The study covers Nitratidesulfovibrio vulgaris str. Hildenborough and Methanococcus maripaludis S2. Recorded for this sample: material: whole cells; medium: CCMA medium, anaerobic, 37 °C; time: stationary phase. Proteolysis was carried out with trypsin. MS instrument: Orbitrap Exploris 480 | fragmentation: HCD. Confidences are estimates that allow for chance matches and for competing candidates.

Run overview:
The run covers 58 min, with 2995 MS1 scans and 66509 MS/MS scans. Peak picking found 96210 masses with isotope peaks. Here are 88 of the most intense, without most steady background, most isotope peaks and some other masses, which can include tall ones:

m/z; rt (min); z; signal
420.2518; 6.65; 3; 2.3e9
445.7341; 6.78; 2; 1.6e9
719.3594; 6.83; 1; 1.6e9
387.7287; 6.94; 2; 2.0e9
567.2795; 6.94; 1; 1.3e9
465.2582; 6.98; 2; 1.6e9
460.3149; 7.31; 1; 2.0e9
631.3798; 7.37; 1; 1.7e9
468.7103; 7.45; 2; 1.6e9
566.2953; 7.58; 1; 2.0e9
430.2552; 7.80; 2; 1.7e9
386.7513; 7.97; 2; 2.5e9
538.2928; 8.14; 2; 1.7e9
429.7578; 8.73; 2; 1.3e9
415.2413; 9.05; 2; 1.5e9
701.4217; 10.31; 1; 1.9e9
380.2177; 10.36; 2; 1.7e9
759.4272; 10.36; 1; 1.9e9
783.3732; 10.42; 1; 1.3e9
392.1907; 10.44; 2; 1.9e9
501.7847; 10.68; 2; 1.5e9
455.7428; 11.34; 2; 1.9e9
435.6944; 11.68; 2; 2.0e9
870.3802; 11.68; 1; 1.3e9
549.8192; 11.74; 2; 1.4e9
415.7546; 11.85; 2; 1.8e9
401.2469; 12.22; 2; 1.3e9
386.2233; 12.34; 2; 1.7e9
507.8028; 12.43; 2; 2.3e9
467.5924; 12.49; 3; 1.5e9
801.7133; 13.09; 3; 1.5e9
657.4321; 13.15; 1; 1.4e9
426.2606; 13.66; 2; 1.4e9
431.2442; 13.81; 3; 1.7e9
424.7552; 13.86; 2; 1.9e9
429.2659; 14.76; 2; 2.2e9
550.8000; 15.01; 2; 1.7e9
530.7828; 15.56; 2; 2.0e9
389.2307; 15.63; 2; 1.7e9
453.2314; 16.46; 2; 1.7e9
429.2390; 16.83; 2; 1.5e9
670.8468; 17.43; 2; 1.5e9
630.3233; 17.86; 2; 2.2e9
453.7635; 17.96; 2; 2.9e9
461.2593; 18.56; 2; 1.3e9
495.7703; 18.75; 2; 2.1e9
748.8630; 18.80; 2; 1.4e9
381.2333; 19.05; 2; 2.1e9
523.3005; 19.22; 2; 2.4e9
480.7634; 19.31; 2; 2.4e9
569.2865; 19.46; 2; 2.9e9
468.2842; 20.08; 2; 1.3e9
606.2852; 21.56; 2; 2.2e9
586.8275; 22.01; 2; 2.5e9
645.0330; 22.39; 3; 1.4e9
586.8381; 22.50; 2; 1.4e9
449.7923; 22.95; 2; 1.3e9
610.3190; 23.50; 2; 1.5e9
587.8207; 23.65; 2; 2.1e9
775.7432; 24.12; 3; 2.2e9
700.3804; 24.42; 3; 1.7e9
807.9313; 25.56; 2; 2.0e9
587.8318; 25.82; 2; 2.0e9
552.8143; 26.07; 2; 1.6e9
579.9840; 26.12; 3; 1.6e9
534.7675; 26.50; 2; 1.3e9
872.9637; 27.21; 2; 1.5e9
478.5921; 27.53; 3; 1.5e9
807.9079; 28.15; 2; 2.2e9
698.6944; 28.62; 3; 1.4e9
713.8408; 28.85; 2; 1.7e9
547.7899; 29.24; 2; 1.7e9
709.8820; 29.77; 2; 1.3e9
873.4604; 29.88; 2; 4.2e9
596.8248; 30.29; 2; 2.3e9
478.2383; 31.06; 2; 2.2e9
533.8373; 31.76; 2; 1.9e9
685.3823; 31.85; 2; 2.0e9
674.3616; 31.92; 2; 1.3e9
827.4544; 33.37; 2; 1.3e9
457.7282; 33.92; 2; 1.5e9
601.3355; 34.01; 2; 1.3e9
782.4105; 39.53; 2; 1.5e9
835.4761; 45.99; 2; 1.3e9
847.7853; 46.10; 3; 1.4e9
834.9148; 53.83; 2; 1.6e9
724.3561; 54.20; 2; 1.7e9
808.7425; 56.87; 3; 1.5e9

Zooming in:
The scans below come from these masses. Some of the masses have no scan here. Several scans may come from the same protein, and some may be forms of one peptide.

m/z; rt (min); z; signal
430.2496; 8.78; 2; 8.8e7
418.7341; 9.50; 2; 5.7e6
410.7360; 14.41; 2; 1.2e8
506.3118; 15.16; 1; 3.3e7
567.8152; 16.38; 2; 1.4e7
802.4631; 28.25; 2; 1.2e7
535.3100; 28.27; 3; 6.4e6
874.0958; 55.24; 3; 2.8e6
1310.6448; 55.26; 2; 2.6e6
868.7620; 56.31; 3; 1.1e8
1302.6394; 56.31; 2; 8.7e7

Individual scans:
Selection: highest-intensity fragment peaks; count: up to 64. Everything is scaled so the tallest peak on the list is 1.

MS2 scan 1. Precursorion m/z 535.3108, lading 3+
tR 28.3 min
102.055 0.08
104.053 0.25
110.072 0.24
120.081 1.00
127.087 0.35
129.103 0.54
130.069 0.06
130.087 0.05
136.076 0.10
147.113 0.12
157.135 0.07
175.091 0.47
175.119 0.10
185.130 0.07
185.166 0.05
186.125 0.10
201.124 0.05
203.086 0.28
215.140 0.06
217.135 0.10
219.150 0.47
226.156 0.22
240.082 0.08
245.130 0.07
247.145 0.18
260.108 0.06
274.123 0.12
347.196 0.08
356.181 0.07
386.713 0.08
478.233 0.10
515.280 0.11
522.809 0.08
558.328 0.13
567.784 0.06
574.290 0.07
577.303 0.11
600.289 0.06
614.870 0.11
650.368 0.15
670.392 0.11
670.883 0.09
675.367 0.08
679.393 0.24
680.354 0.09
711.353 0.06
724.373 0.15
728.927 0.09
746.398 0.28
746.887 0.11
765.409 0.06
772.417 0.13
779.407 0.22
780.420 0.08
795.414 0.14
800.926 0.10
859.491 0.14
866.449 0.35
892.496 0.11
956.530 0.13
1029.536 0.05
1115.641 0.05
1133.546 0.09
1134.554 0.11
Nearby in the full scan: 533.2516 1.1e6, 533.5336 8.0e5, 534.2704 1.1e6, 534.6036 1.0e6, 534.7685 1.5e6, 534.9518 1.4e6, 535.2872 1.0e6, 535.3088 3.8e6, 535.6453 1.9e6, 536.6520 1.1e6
Annotated peaks: 147.113 -> y1 | 675.367 -> y6 | 746.398 -> y7 | 859.491 -> y8 | 522.809 -> y10²⁺ | 1115.641 -> y11 | 558.328 -> y11²⁺ | 614.870 -> y12²⁺ | 679.393 -> y13²⁺ | 728.927 -> y14²⁺ | 247.145 -> b2 | 129.103 -> y1-H2O | 130.087 -> y1-NH3 | 201.124 -> y4-NH3²⁺ | 670.392 -> y13-H2O²⁺ | 670.883 -> y13-NH3²⁺ | 219.150 -> a2 | 102.055 -> imm E | 120.081 -> imm F
Peptide: FVELAGKLAEQVATK
Est. probability: 99%
Source protein: Elongation factor Ts (tsf, Q72DQ6, Nitratidesulfovibrio vulgaris)

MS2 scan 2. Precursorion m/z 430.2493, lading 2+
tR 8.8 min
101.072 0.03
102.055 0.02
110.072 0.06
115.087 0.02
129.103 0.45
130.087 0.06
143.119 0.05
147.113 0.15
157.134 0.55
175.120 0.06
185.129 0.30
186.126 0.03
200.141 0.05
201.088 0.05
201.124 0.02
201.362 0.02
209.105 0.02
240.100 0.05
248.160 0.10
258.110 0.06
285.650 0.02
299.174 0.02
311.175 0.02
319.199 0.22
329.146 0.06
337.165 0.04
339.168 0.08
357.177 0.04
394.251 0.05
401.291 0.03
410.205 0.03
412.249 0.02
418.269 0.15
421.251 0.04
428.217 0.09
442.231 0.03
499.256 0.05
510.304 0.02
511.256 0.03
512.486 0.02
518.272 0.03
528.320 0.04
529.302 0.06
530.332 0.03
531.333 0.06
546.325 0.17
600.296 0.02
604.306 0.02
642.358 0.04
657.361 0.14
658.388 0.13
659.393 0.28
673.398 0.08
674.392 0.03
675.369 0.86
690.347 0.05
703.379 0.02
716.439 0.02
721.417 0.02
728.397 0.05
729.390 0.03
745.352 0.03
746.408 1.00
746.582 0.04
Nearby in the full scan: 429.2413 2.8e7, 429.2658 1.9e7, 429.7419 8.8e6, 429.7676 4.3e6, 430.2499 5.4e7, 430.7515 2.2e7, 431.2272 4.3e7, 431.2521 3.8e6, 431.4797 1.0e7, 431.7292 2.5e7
Relative to scan 1, the neutral mass is about 744.43 Da lighter. The peaks in common include that scan's y1, y6 and y7.
Annotated peaks: 147.113 -> y1 | 248.160 -> y2 | 319.199 -> y3 | 418.269 -> y4 | 546.325 -> y5 | 675.369 -> y6 | 746.408 -> y7 | 185.129 -> b2 | 442.231 -> b4 | 129.103 -> y1-H2O | 130.087 -> y1-NH3 | 201.124 -> y4-NH3²⁺ | 528.320 -> y5-H2O | 529.302 -> y5-NH3 | 657.361 -> y6-H2O | 728.397 -> y7-H2O | 157.134 -> a2 | 201.088 -> int. AE | 240.100 -> int. EQ-H2O | 258.110 -> int. EQ | 299.174 -> int. QVA | 329.146 -> int. AEQ | 339.168 -> int. EQV-H2O | 357.177 -> int. EQV | 428.217 -> int. AEQV | 101.072 -> imm Q | 102.055 -> imm E
Peptide: LAEQVATK
Est. probability: 99%
Source protein: Elongation factor Ts (tsf, Q72DQ6, Nitratidesulfovibrio vulgaris)

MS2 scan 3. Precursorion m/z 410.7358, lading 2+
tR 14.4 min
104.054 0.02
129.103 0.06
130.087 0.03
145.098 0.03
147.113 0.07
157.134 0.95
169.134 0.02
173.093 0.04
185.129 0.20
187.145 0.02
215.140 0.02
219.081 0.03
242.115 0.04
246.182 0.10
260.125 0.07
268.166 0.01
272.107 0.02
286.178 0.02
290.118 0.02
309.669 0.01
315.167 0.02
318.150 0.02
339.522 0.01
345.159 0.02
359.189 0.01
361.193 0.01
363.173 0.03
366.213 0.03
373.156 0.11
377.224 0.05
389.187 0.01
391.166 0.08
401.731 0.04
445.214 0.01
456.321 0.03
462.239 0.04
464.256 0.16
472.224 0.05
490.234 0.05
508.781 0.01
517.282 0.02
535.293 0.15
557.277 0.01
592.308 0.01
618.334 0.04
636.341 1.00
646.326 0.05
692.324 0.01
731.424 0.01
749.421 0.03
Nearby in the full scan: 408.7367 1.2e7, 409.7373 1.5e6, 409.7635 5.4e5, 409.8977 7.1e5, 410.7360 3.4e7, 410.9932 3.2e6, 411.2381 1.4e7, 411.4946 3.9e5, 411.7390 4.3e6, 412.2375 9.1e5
Annotated peaks: 147.113 -> y1 | 246.182 -> y2 | 377.224 -> y3 | 464.256 -> y4 | 535.293 -> y5 | 636.341 -> y6 | 749.421 -> y7 | 185.129 -> b2 | 286.178 -> b3 | 129.103 -> y1-H2O | 130.087 -> y1-NH3 | 517.282 -> y5-H2O | 618.334 -> y6-H2O | 309.669 -> y6-H2O²⁺ | 366.213 -> y7-H2O²⁺ | 268.166 -> b3-H2O | 557.277 -> b6-H2O | 157.134 -> a2 | 401.731 -> p-H2O²⁺ | 145.098 -> int. TA-CO | 173.093 -> int. TA | 187.145 -> int. IT-CO | 215.140 -> int. IT | 219.081 -> int. SM | 242.115 -> int. TAS-H2O | 260.125 -> int. TAS | 272.107 -> int. ASM-H2O | 290.118 -> int. ASM | 318.150 -> int. SMV | 389.187 -> int. ASMV | 391.166 -> int. TASM | 104.054 -> imm M
Peptide: AITASMVK
Est. probability: 99%
Source protein: Elongation factor Ts (tsf, Q72DQ6, Nitratidesulfovibrio vulgaris)

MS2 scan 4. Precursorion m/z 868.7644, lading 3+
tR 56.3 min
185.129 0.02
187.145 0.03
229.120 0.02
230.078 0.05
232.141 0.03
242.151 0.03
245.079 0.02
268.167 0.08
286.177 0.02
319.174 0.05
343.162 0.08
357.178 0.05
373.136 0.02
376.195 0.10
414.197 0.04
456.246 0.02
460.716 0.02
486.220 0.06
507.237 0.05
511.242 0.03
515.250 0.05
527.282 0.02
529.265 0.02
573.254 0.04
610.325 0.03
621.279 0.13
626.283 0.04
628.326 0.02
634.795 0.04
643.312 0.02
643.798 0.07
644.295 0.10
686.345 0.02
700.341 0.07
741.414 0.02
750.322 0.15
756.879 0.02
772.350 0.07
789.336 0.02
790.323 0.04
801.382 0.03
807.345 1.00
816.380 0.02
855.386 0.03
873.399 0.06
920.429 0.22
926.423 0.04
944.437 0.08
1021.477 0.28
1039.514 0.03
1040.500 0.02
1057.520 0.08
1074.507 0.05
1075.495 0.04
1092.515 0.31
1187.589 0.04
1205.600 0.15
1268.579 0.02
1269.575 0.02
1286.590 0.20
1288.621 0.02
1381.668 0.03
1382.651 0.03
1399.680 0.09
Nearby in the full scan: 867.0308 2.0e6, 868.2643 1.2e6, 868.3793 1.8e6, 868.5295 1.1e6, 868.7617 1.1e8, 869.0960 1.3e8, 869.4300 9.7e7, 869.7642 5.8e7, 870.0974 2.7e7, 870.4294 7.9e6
Annotated peaks: 232.141 -> y2 | 319.174 -> y3 | 376.195 -> y4 | 507.237 -> y5 | 621.279 -> y6 | 750.322 -> y7 | 807.345 -> y8 | 920.429 -> y9 | 460.716 -> y9²⁺ | 1021.477 -> y10 | 511.242 -> y10²⁺ | 1092.515 -> y11 | 1205.600 -> y12 | 242.151 -> b3 | 357.178 -> b4 | 486.220 -> b5 | 573.254 -> b6 | 644.295 -> b7 | 772.350 -> b8 | 873.399 -> b9 | 944.437 -> b10 | 1057.520 -> b11 | 1286.590 -> b13 | 1399.680 -> b14 | 789.336 -> y8-H2O | 790.323 -> y8-NH3 | 1074.507 -> y11-H2O | 1075.495 -> y11-NH3 | 1187.589 -> y12-H2O | 626.283 -> b7-H2O | 855.386 -> b9-H2O | 926.423 -> b10-H2O | 1039.514 -> b11-H2O | 1040.500 -> b11-NH3 | 1268.579 -> b13-H2O | 1269.575 -> b13-NH3 | 1381.668 -> b14-H2O | 1382.651 -> b14-NH3 | 185.129 -> int. AL | 229.120 -> int. LD | 230.078 -> int. ND | 245.079 -> int. DE | 268.167 -> int. TAI-H2O | 286.177 -> int. TAI | 343.162 -> int. IND | 414.197 -> int. AIND | 456.246 -> int. INDI
Peptide: GALDESAQTAINDIIATLGENMGSGR
Est. probability: 99%
Source protein: Elongation factor Ts (tsf, Q72DQ6, Nitratidesulfovibrio vulgaris)

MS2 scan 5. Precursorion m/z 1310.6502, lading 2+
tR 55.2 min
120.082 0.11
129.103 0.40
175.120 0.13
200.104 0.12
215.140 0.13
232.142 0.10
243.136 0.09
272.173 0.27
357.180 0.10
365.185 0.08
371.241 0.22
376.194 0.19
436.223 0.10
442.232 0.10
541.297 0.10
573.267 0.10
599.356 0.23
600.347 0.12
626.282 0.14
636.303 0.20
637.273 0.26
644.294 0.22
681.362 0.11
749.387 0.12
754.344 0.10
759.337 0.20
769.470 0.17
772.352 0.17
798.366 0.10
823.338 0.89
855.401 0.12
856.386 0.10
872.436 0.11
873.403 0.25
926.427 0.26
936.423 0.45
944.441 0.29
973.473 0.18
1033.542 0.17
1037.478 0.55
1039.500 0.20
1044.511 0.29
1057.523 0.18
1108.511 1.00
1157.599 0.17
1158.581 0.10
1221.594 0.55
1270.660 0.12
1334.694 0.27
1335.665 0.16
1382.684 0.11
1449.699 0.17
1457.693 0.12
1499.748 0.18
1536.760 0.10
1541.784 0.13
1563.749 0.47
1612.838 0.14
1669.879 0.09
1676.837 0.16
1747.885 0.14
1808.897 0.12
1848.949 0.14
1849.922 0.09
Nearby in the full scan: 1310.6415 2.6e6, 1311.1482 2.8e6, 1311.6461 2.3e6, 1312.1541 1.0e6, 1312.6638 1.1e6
Compared with scan 4, the neutral mass is about 16.01 Da heavier. The peaks in common include that scan's b4, b7, b8, b9, b10, b11, y2 and y4. Moved by the same mass: that scan's y9 to 936.423, y10 to 1037.478, y11 to 1108.511, y12 to 1221.594.
Annotated peaks: 175.120 -> y1 | 232.142 -> y2 | 376.194 -> y4 | 637.273 -> y6 | 823.338 -> y8 | 936.423 -> y9 | 1037.478 -> y10 | 1108.511 -> y11 | 1221.594 -> y12 | 1334.694 -> y13 | 1449.699 -> y14 | 1563.749 -> y15 | 1676.837 -> y16 | 1747.885 -> y17 | 1848.949 -> y18 | 357.180 -> b4 | 644.294 -> b7 | 772.352 -> b8 | 873.403 -> b9 | 944.441 -> b10 | 1057.523 -> b11 | 973.473 -> y10-CH4SO | 1044.511 -> y11-CH4SO | 1157.599 -> y12-CH4SO | 1499.748 -> y15-CH4SO | 1612.838 -> y16-CH4SO | 626.282 -> b7-H2O | 754.344 -> b8-H2O | 855.401 -> b9-H2O | 856.386 -> b9-NH3 | 926.427 -> b10-H2O | 1039.500 -> b11-H2O | 200.104 -> int. AQ | 215.140 -> int. TL
Peptide: GALDESAQTAINDIIATLGENM[Oxidation]GSGR
Est. probability: 90%
Source protein: Elongation factor Ts (tsf, Q72DQ6, Nitratidesulfovibrio vulgaris)
Apparently also in the isolation window: EIAQVGTISANSDSTIGNIIAEAMSK (2+), giving 243.136 -> b2 | 365.185 -> y3 | 436.223 -> y4 | 442.232 -> b4 | 636.303 -> y6 | 749.387 -> y7 | 1033.542 -> y10 | 1536.760 -> y15

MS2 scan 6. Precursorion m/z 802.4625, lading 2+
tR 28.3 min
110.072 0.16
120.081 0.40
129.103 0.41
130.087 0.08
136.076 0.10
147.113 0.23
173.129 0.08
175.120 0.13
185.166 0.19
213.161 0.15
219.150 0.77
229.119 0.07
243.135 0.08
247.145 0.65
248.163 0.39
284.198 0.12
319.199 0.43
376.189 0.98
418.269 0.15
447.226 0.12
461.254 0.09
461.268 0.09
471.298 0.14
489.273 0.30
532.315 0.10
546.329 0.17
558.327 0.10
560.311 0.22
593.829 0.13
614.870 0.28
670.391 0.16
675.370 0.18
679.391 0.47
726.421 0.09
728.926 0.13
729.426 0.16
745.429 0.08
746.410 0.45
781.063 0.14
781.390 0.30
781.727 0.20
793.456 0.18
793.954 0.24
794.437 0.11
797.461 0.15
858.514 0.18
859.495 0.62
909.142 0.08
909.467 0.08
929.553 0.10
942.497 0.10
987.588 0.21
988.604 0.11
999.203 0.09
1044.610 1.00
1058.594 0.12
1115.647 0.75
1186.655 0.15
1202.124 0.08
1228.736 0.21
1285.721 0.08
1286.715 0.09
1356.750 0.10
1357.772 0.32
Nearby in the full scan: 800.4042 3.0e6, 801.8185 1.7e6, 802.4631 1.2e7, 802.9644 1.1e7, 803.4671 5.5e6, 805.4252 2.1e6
The same neutral mass as scan 1, at another charge and at about the same time. The peaks in common include scan 1's y6, y7, y8, y11, y11²⁺, y12²⁺, y13²⁺ and y14²⁺.
Annotated peaks: 147.113 -> y1 | 248.163 -> y2 | 319.199 -> y3 | 418.269 -> y4 | 546.329 -> y5 | 675.370 -> y6 | 746.410 -> y7 | 859.495 -> y8 | 987.588 -> y9 | 1044.610 -> y10 | 1115.647 -> y11 | 558.327 -> y11²⁺ | 1228.736 -> y12 | 614.870 -> y12²⁺ | 1357.772 -> y13 | 679.391 -> y13²⁺ | 728.926 -> y14²⁺ | 247.145 -> b2 | 376.189 -> b3 | 489.273 -> b4 | 560.311 -> b5 | 745.429 -> b7 | 858.514 -> b8 | 929.553 -> b9 | 1058.594 -> b10 | 1186.655 -> b11 | 593.829 -> b11²⁺ | 1285.721 -> b12 | 1356.750 -> b13 | 129.103 -> y1-H2O | 130.087 -> y1-NH3 | 670.391 -> y13-H2O²⁺ | 219.150 -> a2 | 532.315 -> a5 | 793.456 -> p-H2O²⁺ | 793.954 -> p-NH3²⁺ | 229.119 -> int. VE | 243.135 -> int. EL | 120.081 -> imm F | 729.426 -> y14²⁺ iso1 | 1286.715 -> b12 iso1
Peptide: FVELAGKLAEQVATK
Est. probability: 99%
Source protein: Elongation factor Ts (tsf, Q72DQ6, Nitratidesulfovibrio vulgaris)

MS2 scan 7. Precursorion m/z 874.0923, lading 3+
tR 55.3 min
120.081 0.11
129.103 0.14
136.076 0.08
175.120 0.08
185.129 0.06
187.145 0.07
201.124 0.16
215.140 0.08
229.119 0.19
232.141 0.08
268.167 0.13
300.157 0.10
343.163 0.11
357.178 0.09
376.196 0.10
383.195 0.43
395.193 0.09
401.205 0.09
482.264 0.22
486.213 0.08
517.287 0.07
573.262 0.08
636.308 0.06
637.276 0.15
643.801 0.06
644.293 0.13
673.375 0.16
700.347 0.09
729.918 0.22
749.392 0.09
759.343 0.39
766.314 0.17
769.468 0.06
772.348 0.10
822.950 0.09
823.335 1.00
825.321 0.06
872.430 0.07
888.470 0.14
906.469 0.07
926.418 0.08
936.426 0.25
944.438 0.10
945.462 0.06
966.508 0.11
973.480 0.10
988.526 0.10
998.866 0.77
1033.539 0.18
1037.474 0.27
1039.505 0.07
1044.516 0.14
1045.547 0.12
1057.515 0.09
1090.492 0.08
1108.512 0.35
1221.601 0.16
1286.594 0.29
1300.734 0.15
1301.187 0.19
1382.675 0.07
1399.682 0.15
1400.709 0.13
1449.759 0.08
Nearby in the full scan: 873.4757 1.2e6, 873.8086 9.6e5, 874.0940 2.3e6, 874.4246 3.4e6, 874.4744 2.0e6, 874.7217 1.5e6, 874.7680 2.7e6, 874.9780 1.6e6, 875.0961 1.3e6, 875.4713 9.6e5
The same neutral mass as scan 5, in a different charge state and at about the same time. Recurring here: scan 5's y2, y4, y6, y8, y9, y10, y11 and y12.
Annotated peaks: 175.120 -> y1 | 232.141 -> y2 | 376.196 -> y4 | 637.276 -> y6 | 766.314 -> y7 | 823.335 -> y8 | 936.426 -> y9 | 1037.474 -> y10 | 1108.512 -> y11 | 1221.601 -> y12 | 357.178 -> b4 | 573.262 -> b6 | 644.293 -> b7 | 772.348 -> b8 | 944.438 -> b10 | 1057.515 -> b11 | 1286.594 -> b13 | 1399.682 -> b14 | 759.343 -> y8-CH4SO | 872.430 -> y9-CH4SO | 973.480 -> y10-CH4SO | 1044.516 -> y11-CH4SO | 1090.492 -> y11-H2O | 926.418 -> b10-H2O | 1039.505 -> b11-H2O | 185.129 -> int. AL | 187.145 -> int. TL-CO | 201.124 -> int. LD-CO | 215.140 -> int. TL | 229.119 -> int. LD | 300.157 -> int. ALD | 343.163 -> int. IND | 401.205 -> int. TLGE
Peptide: GALDESAQTAINDIIATLGENM[Oxidation]GSGR
Est. probability: 99%
Source protein: Elongation factor Ts (tsf, Q72DQ6, Nitratidesulfovibrio vulgaris)

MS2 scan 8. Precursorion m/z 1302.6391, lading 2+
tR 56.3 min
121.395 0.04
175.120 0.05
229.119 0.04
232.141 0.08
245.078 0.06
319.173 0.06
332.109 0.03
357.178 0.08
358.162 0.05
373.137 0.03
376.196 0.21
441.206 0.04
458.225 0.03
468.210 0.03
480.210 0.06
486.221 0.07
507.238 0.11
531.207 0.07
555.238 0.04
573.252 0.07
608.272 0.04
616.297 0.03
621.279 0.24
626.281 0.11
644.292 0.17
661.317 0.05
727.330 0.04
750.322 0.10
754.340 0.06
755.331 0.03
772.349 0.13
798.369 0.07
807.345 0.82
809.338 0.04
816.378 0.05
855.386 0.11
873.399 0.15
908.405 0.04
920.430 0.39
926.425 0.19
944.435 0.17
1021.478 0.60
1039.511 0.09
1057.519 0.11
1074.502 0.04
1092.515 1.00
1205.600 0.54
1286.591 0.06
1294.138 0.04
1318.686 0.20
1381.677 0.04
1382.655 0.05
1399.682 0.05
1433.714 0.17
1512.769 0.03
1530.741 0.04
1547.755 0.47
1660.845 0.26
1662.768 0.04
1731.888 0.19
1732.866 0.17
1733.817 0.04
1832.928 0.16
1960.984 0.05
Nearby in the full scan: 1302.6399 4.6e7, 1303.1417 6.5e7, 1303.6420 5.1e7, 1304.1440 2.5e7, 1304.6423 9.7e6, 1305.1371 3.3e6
The same neutral mass as scan 4, at another charge and at about the same time. Shared peaks include that scan's y5, y6, y7, y8, y9, y10, y11 and y12.
Annotated peaks: 175.120 -> y1 | 232.141 -> y2 | 319.173 -> y3 | 376.196 -> y4 | 507.238 -> y5 | 621.279 -> y6 | 750.322 -> y7 | 807.345 -> y8 | 920.430 -> y9 | 1021.478 -> y10 | 1092.515 -> y11 | 1205.600 -> y12 | 1318.686 -> y13 | 1433.714 -> y14 | 1547.755 -> y15 | 1660.845 -> y16 | 1731.888 -> y17 | 1832.928 -> y18 | 1960.984 -> y19 | 357.178 -> b4 | 486.221 -> b5 | 573.252 -> b6 | 644.292 -> b7 | 772.349 -> b8 | 873.399 -> b9 | 944.435 -> b10 | 1057.519 -> b11 | 1286.591 -> b13 | 1399.682 -> b14 | 1512.769 -> b15 | 1074.502 -> y11-H2O | 1530.741 -> y15-NH3 | 468.210 -> b5-H2O | 555.238 -> b6-H2O | 626.281 -> b7-H2O | 754.340 -> b8-H2O | 755.331 -> b8-NH3 | 855.386 -> b9-H2O | 926.425 -> b10-H2O | 1039.511 -> b11-H2O | 1381.677 -> b14-H2O | 1382.655 -> b14-NH3 | 458.225 -> a5 | 616.297 -> a7 | 229.119 -> int. LD | 245.078 -> int. DE | 332.109 -> int. DES | 358.162 -> int. LDE
Peptide: GALDESAQTAINDIIATLGENMGSGR
Est. probability: 99%
Source protein: Elongation factor Ts (tsf, Q72DQ6, Nitratidesulfovibrio vulgaris)

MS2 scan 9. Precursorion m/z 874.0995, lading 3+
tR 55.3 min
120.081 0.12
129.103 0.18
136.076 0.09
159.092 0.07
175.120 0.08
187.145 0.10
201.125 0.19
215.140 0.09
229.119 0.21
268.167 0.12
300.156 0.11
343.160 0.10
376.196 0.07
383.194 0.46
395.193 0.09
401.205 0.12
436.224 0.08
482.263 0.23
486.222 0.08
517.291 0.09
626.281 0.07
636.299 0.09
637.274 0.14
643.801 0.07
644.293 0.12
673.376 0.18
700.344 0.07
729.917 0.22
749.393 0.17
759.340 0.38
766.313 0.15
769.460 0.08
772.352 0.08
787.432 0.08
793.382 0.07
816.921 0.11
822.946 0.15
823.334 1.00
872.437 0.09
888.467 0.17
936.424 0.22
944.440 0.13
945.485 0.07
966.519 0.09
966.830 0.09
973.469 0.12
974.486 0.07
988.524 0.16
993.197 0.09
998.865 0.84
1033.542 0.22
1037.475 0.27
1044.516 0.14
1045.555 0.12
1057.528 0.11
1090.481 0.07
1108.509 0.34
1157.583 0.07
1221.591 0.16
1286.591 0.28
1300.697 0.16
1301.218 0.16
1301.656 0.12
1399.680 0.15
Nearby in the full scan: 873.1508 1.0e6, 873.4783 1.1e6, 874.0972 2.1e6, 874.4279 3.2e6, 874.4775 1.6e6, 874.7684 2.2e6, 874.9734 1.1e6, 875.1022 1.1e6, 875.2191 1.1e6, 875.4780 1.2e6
The same neutral mass as scan 5, in a different charge state and at about the same time. The peaks in common include that scan's y1, y4, y6, y8, y9, y10, y11 and y12.
Annotated peaks: 175.120 -> y1 | 376.196 -> y4 | 637.274 -> y6 | 766.313 -> y7 | 823.334 -> y8 | 936.424 -> y9 | 1037.475 -> y10 | 1108.509 -> y11 | 1221.591 -> y12 | 486.222 -> b5 | 644.293 -> b7 | 772.352 -> b8 | 944.440 -> b10 | 1057.528 -> b11 | 1286.591 -> b13 | 1399.680 -> b14 | 759.340 -> y8-CH4SO | 973.469 -> y10-CH4SO | 1044.516 -> y11-CH4SO | 626.281 -> b7-H2O | 300.156 -> int. ALD | 401.205 -> int. TLGE
Peptide: GALDESAQTAINDIIATLGENM[Oxidation]GSGR
Est. probability: 99%
Source protein: Elongation factor Ts (tsf, Q72DQ6, Nitratidesulfovibrio vulgaris)

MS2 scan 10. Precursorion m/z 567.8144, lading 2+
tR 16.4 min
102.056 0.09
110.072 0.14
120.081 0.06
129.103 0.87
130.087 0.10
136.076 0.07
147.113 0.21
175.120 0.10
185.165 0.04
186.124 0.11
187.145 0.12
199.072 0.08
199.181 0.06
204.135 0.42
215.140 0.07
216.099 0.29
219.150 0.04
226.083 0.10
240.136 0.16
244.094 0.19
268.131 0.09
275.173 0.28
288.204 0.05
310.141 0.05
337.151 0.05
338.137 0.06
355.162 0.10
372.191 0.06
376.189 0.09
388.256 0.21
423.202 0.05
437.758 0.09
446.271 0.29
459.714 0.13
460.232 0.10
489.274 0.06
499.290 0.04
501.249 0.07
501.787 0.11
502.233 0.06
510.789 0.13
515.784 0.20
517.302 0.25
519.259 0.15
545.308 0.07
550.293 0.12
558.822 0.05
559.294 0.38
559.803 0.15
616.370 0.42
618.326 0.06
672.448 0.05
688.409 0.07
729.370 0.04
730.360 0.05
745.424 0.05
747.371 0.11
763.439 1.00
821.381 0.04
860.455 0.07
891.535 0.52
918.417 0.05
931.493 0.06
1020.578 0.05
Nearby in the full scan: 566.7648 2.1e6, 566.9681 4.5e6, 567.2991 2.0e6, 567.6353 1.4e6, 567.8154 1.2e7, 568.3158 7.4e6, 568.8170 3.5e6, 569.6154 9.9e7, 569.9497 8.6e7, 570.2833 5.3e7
Annotated peaks: 147.113 -> y1 | 204.135 -> y2 | 275.173 -> y3 | 388.256 -> y4 | 517.302 -> y5 | 616.370 -> y6 | 763.439 -> y7 | 891.535 -> y8 | 446.271 -> y8²⁺ | 1020.578 -> y9 | 510.789 -> y9²⁺ | 244.094 -> b2 | 372.191 -> b3 | 519.259 -> b4 | 618.326 -> b5 | 747.371 -> b6 | 860.455 -> b7 | 931.493 -> b8 | 129.103 -> y1-H2O | 130.087 -> y1-NH3 | 186.124 -> y2-H2O | 499.290 -> y5-H2O | 745.424 -> y7-H2O | 437.758 -> y8-NH3²⁺ | 501.787 -> y9-H2O²⁺ | 226.083 -> b2-H2O | 355.162 -> b3-NH3 | 501.249 -> b4-H2O | 502.233 -> b4-NH3 | 216.099 -> a2 | 376.189 -> int. FVE | 489.274 -> int. FVEL | 102.056 -> imm E | 120.081 -> imm F
Peptide: NEKFVELAGK
Est. probability: 99%
Source protein: Elongation factor Ts (tsf, Q72DQ6, Nitratidesulfovibrio vulgaris)

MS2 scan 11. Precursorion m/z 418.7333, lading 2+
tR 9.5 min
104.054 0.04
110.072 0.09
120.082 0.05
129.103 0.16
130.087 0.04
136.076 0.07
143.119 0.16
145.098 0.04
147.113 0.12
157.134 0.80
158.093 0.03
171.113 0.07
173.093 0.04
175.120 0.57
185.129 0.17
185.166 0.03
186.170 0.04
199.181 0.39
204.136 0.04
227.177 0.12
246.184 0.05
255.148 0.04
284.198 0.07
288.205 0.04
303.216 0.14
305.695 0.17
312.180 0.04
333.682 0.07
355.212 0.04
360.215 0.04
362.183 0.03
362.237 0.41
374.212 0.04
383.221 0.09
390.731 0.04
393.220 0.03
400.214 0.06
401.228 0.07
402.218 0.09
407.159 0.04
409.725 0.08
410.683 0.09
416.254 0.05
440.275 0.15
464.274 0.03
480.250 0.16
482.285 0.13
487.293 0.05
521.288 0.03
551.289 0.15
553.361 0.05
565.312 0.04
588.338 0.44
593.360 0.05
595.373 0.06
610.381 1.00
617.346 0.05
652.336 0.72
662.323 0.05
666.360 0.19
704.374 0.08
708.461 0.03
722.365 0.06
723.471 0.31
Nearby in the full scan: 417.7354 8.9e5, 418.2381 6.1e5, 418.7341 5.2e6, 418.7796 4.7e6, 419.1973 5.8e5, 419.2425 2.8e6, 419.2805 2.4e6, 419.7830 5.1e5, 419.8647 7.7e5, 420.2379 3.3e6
Against scan 3, this peptide measures about 16.00 Da heavier. Recurring here: that scan's b2, y1 and y2. Moved by the same mass: that scan's y3 to 393.220, y4 to 480.250, y5 to 551.289, y6 to 652.336.
Annotated peaks: 147.113 -> y1 | 246.184 -> y2 | 393.220 -> y3 | 480.250 -> y4 | 551.289 -> y5 | 652.336 -> y6 | 185.129 -> b2 | 129.103 -> y1-H2O | 130.087 -> y1-NH3 | 416.254 -> y4-CH4SO | 487.293 -> y5-CH4SO | 588.338 -> y6-CH4SO | 374.212 -> y7-H2O²⁺ | 157.134 -> a2 | 409.725 -> p-H2O²⁺ | 407.159 -> int. TASM[Oxidation] | 104.054 -> imm M
Peptide: AITASM[Oxidation]VK
Est. probability: 99%
Source protein: Elongation factor Ts (tsf, Q72DQ6, Nitratidesulfovibrio vulgaris)

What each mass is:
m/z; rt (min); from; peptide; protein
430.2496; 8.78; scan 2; LAEQVATK; tsf
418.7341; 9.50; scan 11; AITASM[Oxidation]VK; tsf
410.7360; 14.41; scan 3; AITASMVK; tsf
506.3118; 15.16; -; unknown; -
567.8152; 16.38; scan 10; NEKFVELAGK; tsf
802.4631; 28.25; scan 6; FVELAGKLAEQVATK; tsf
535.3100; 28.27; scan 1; FVELAGKLAEQVATK; tsf
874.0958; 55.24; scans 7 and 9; GALDESAQTAINDIIATLGENM[Oxidation]GSGR; tsf
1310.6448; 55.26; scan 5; GALDESAQTAINDIIATLGENM[Oxidation]GSGR; tsf
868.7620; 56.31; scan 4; GALDESAQTAINDIIATLGENMGSGR; tsf
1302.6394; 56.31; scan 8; GALDESAQTAINDIIATLGENMGSGR; tsf

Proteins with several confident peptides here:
- Scans 1, 2, 3, 4, 5, 6, 7, 8, 9, 10 and 11: 5 peptides of Elongation factor Ts (tsf, Q72DQ6, Nitratidesulfovibrio vulgaris). These scans cover residues 2-9 and 87-130 of its 287 residues.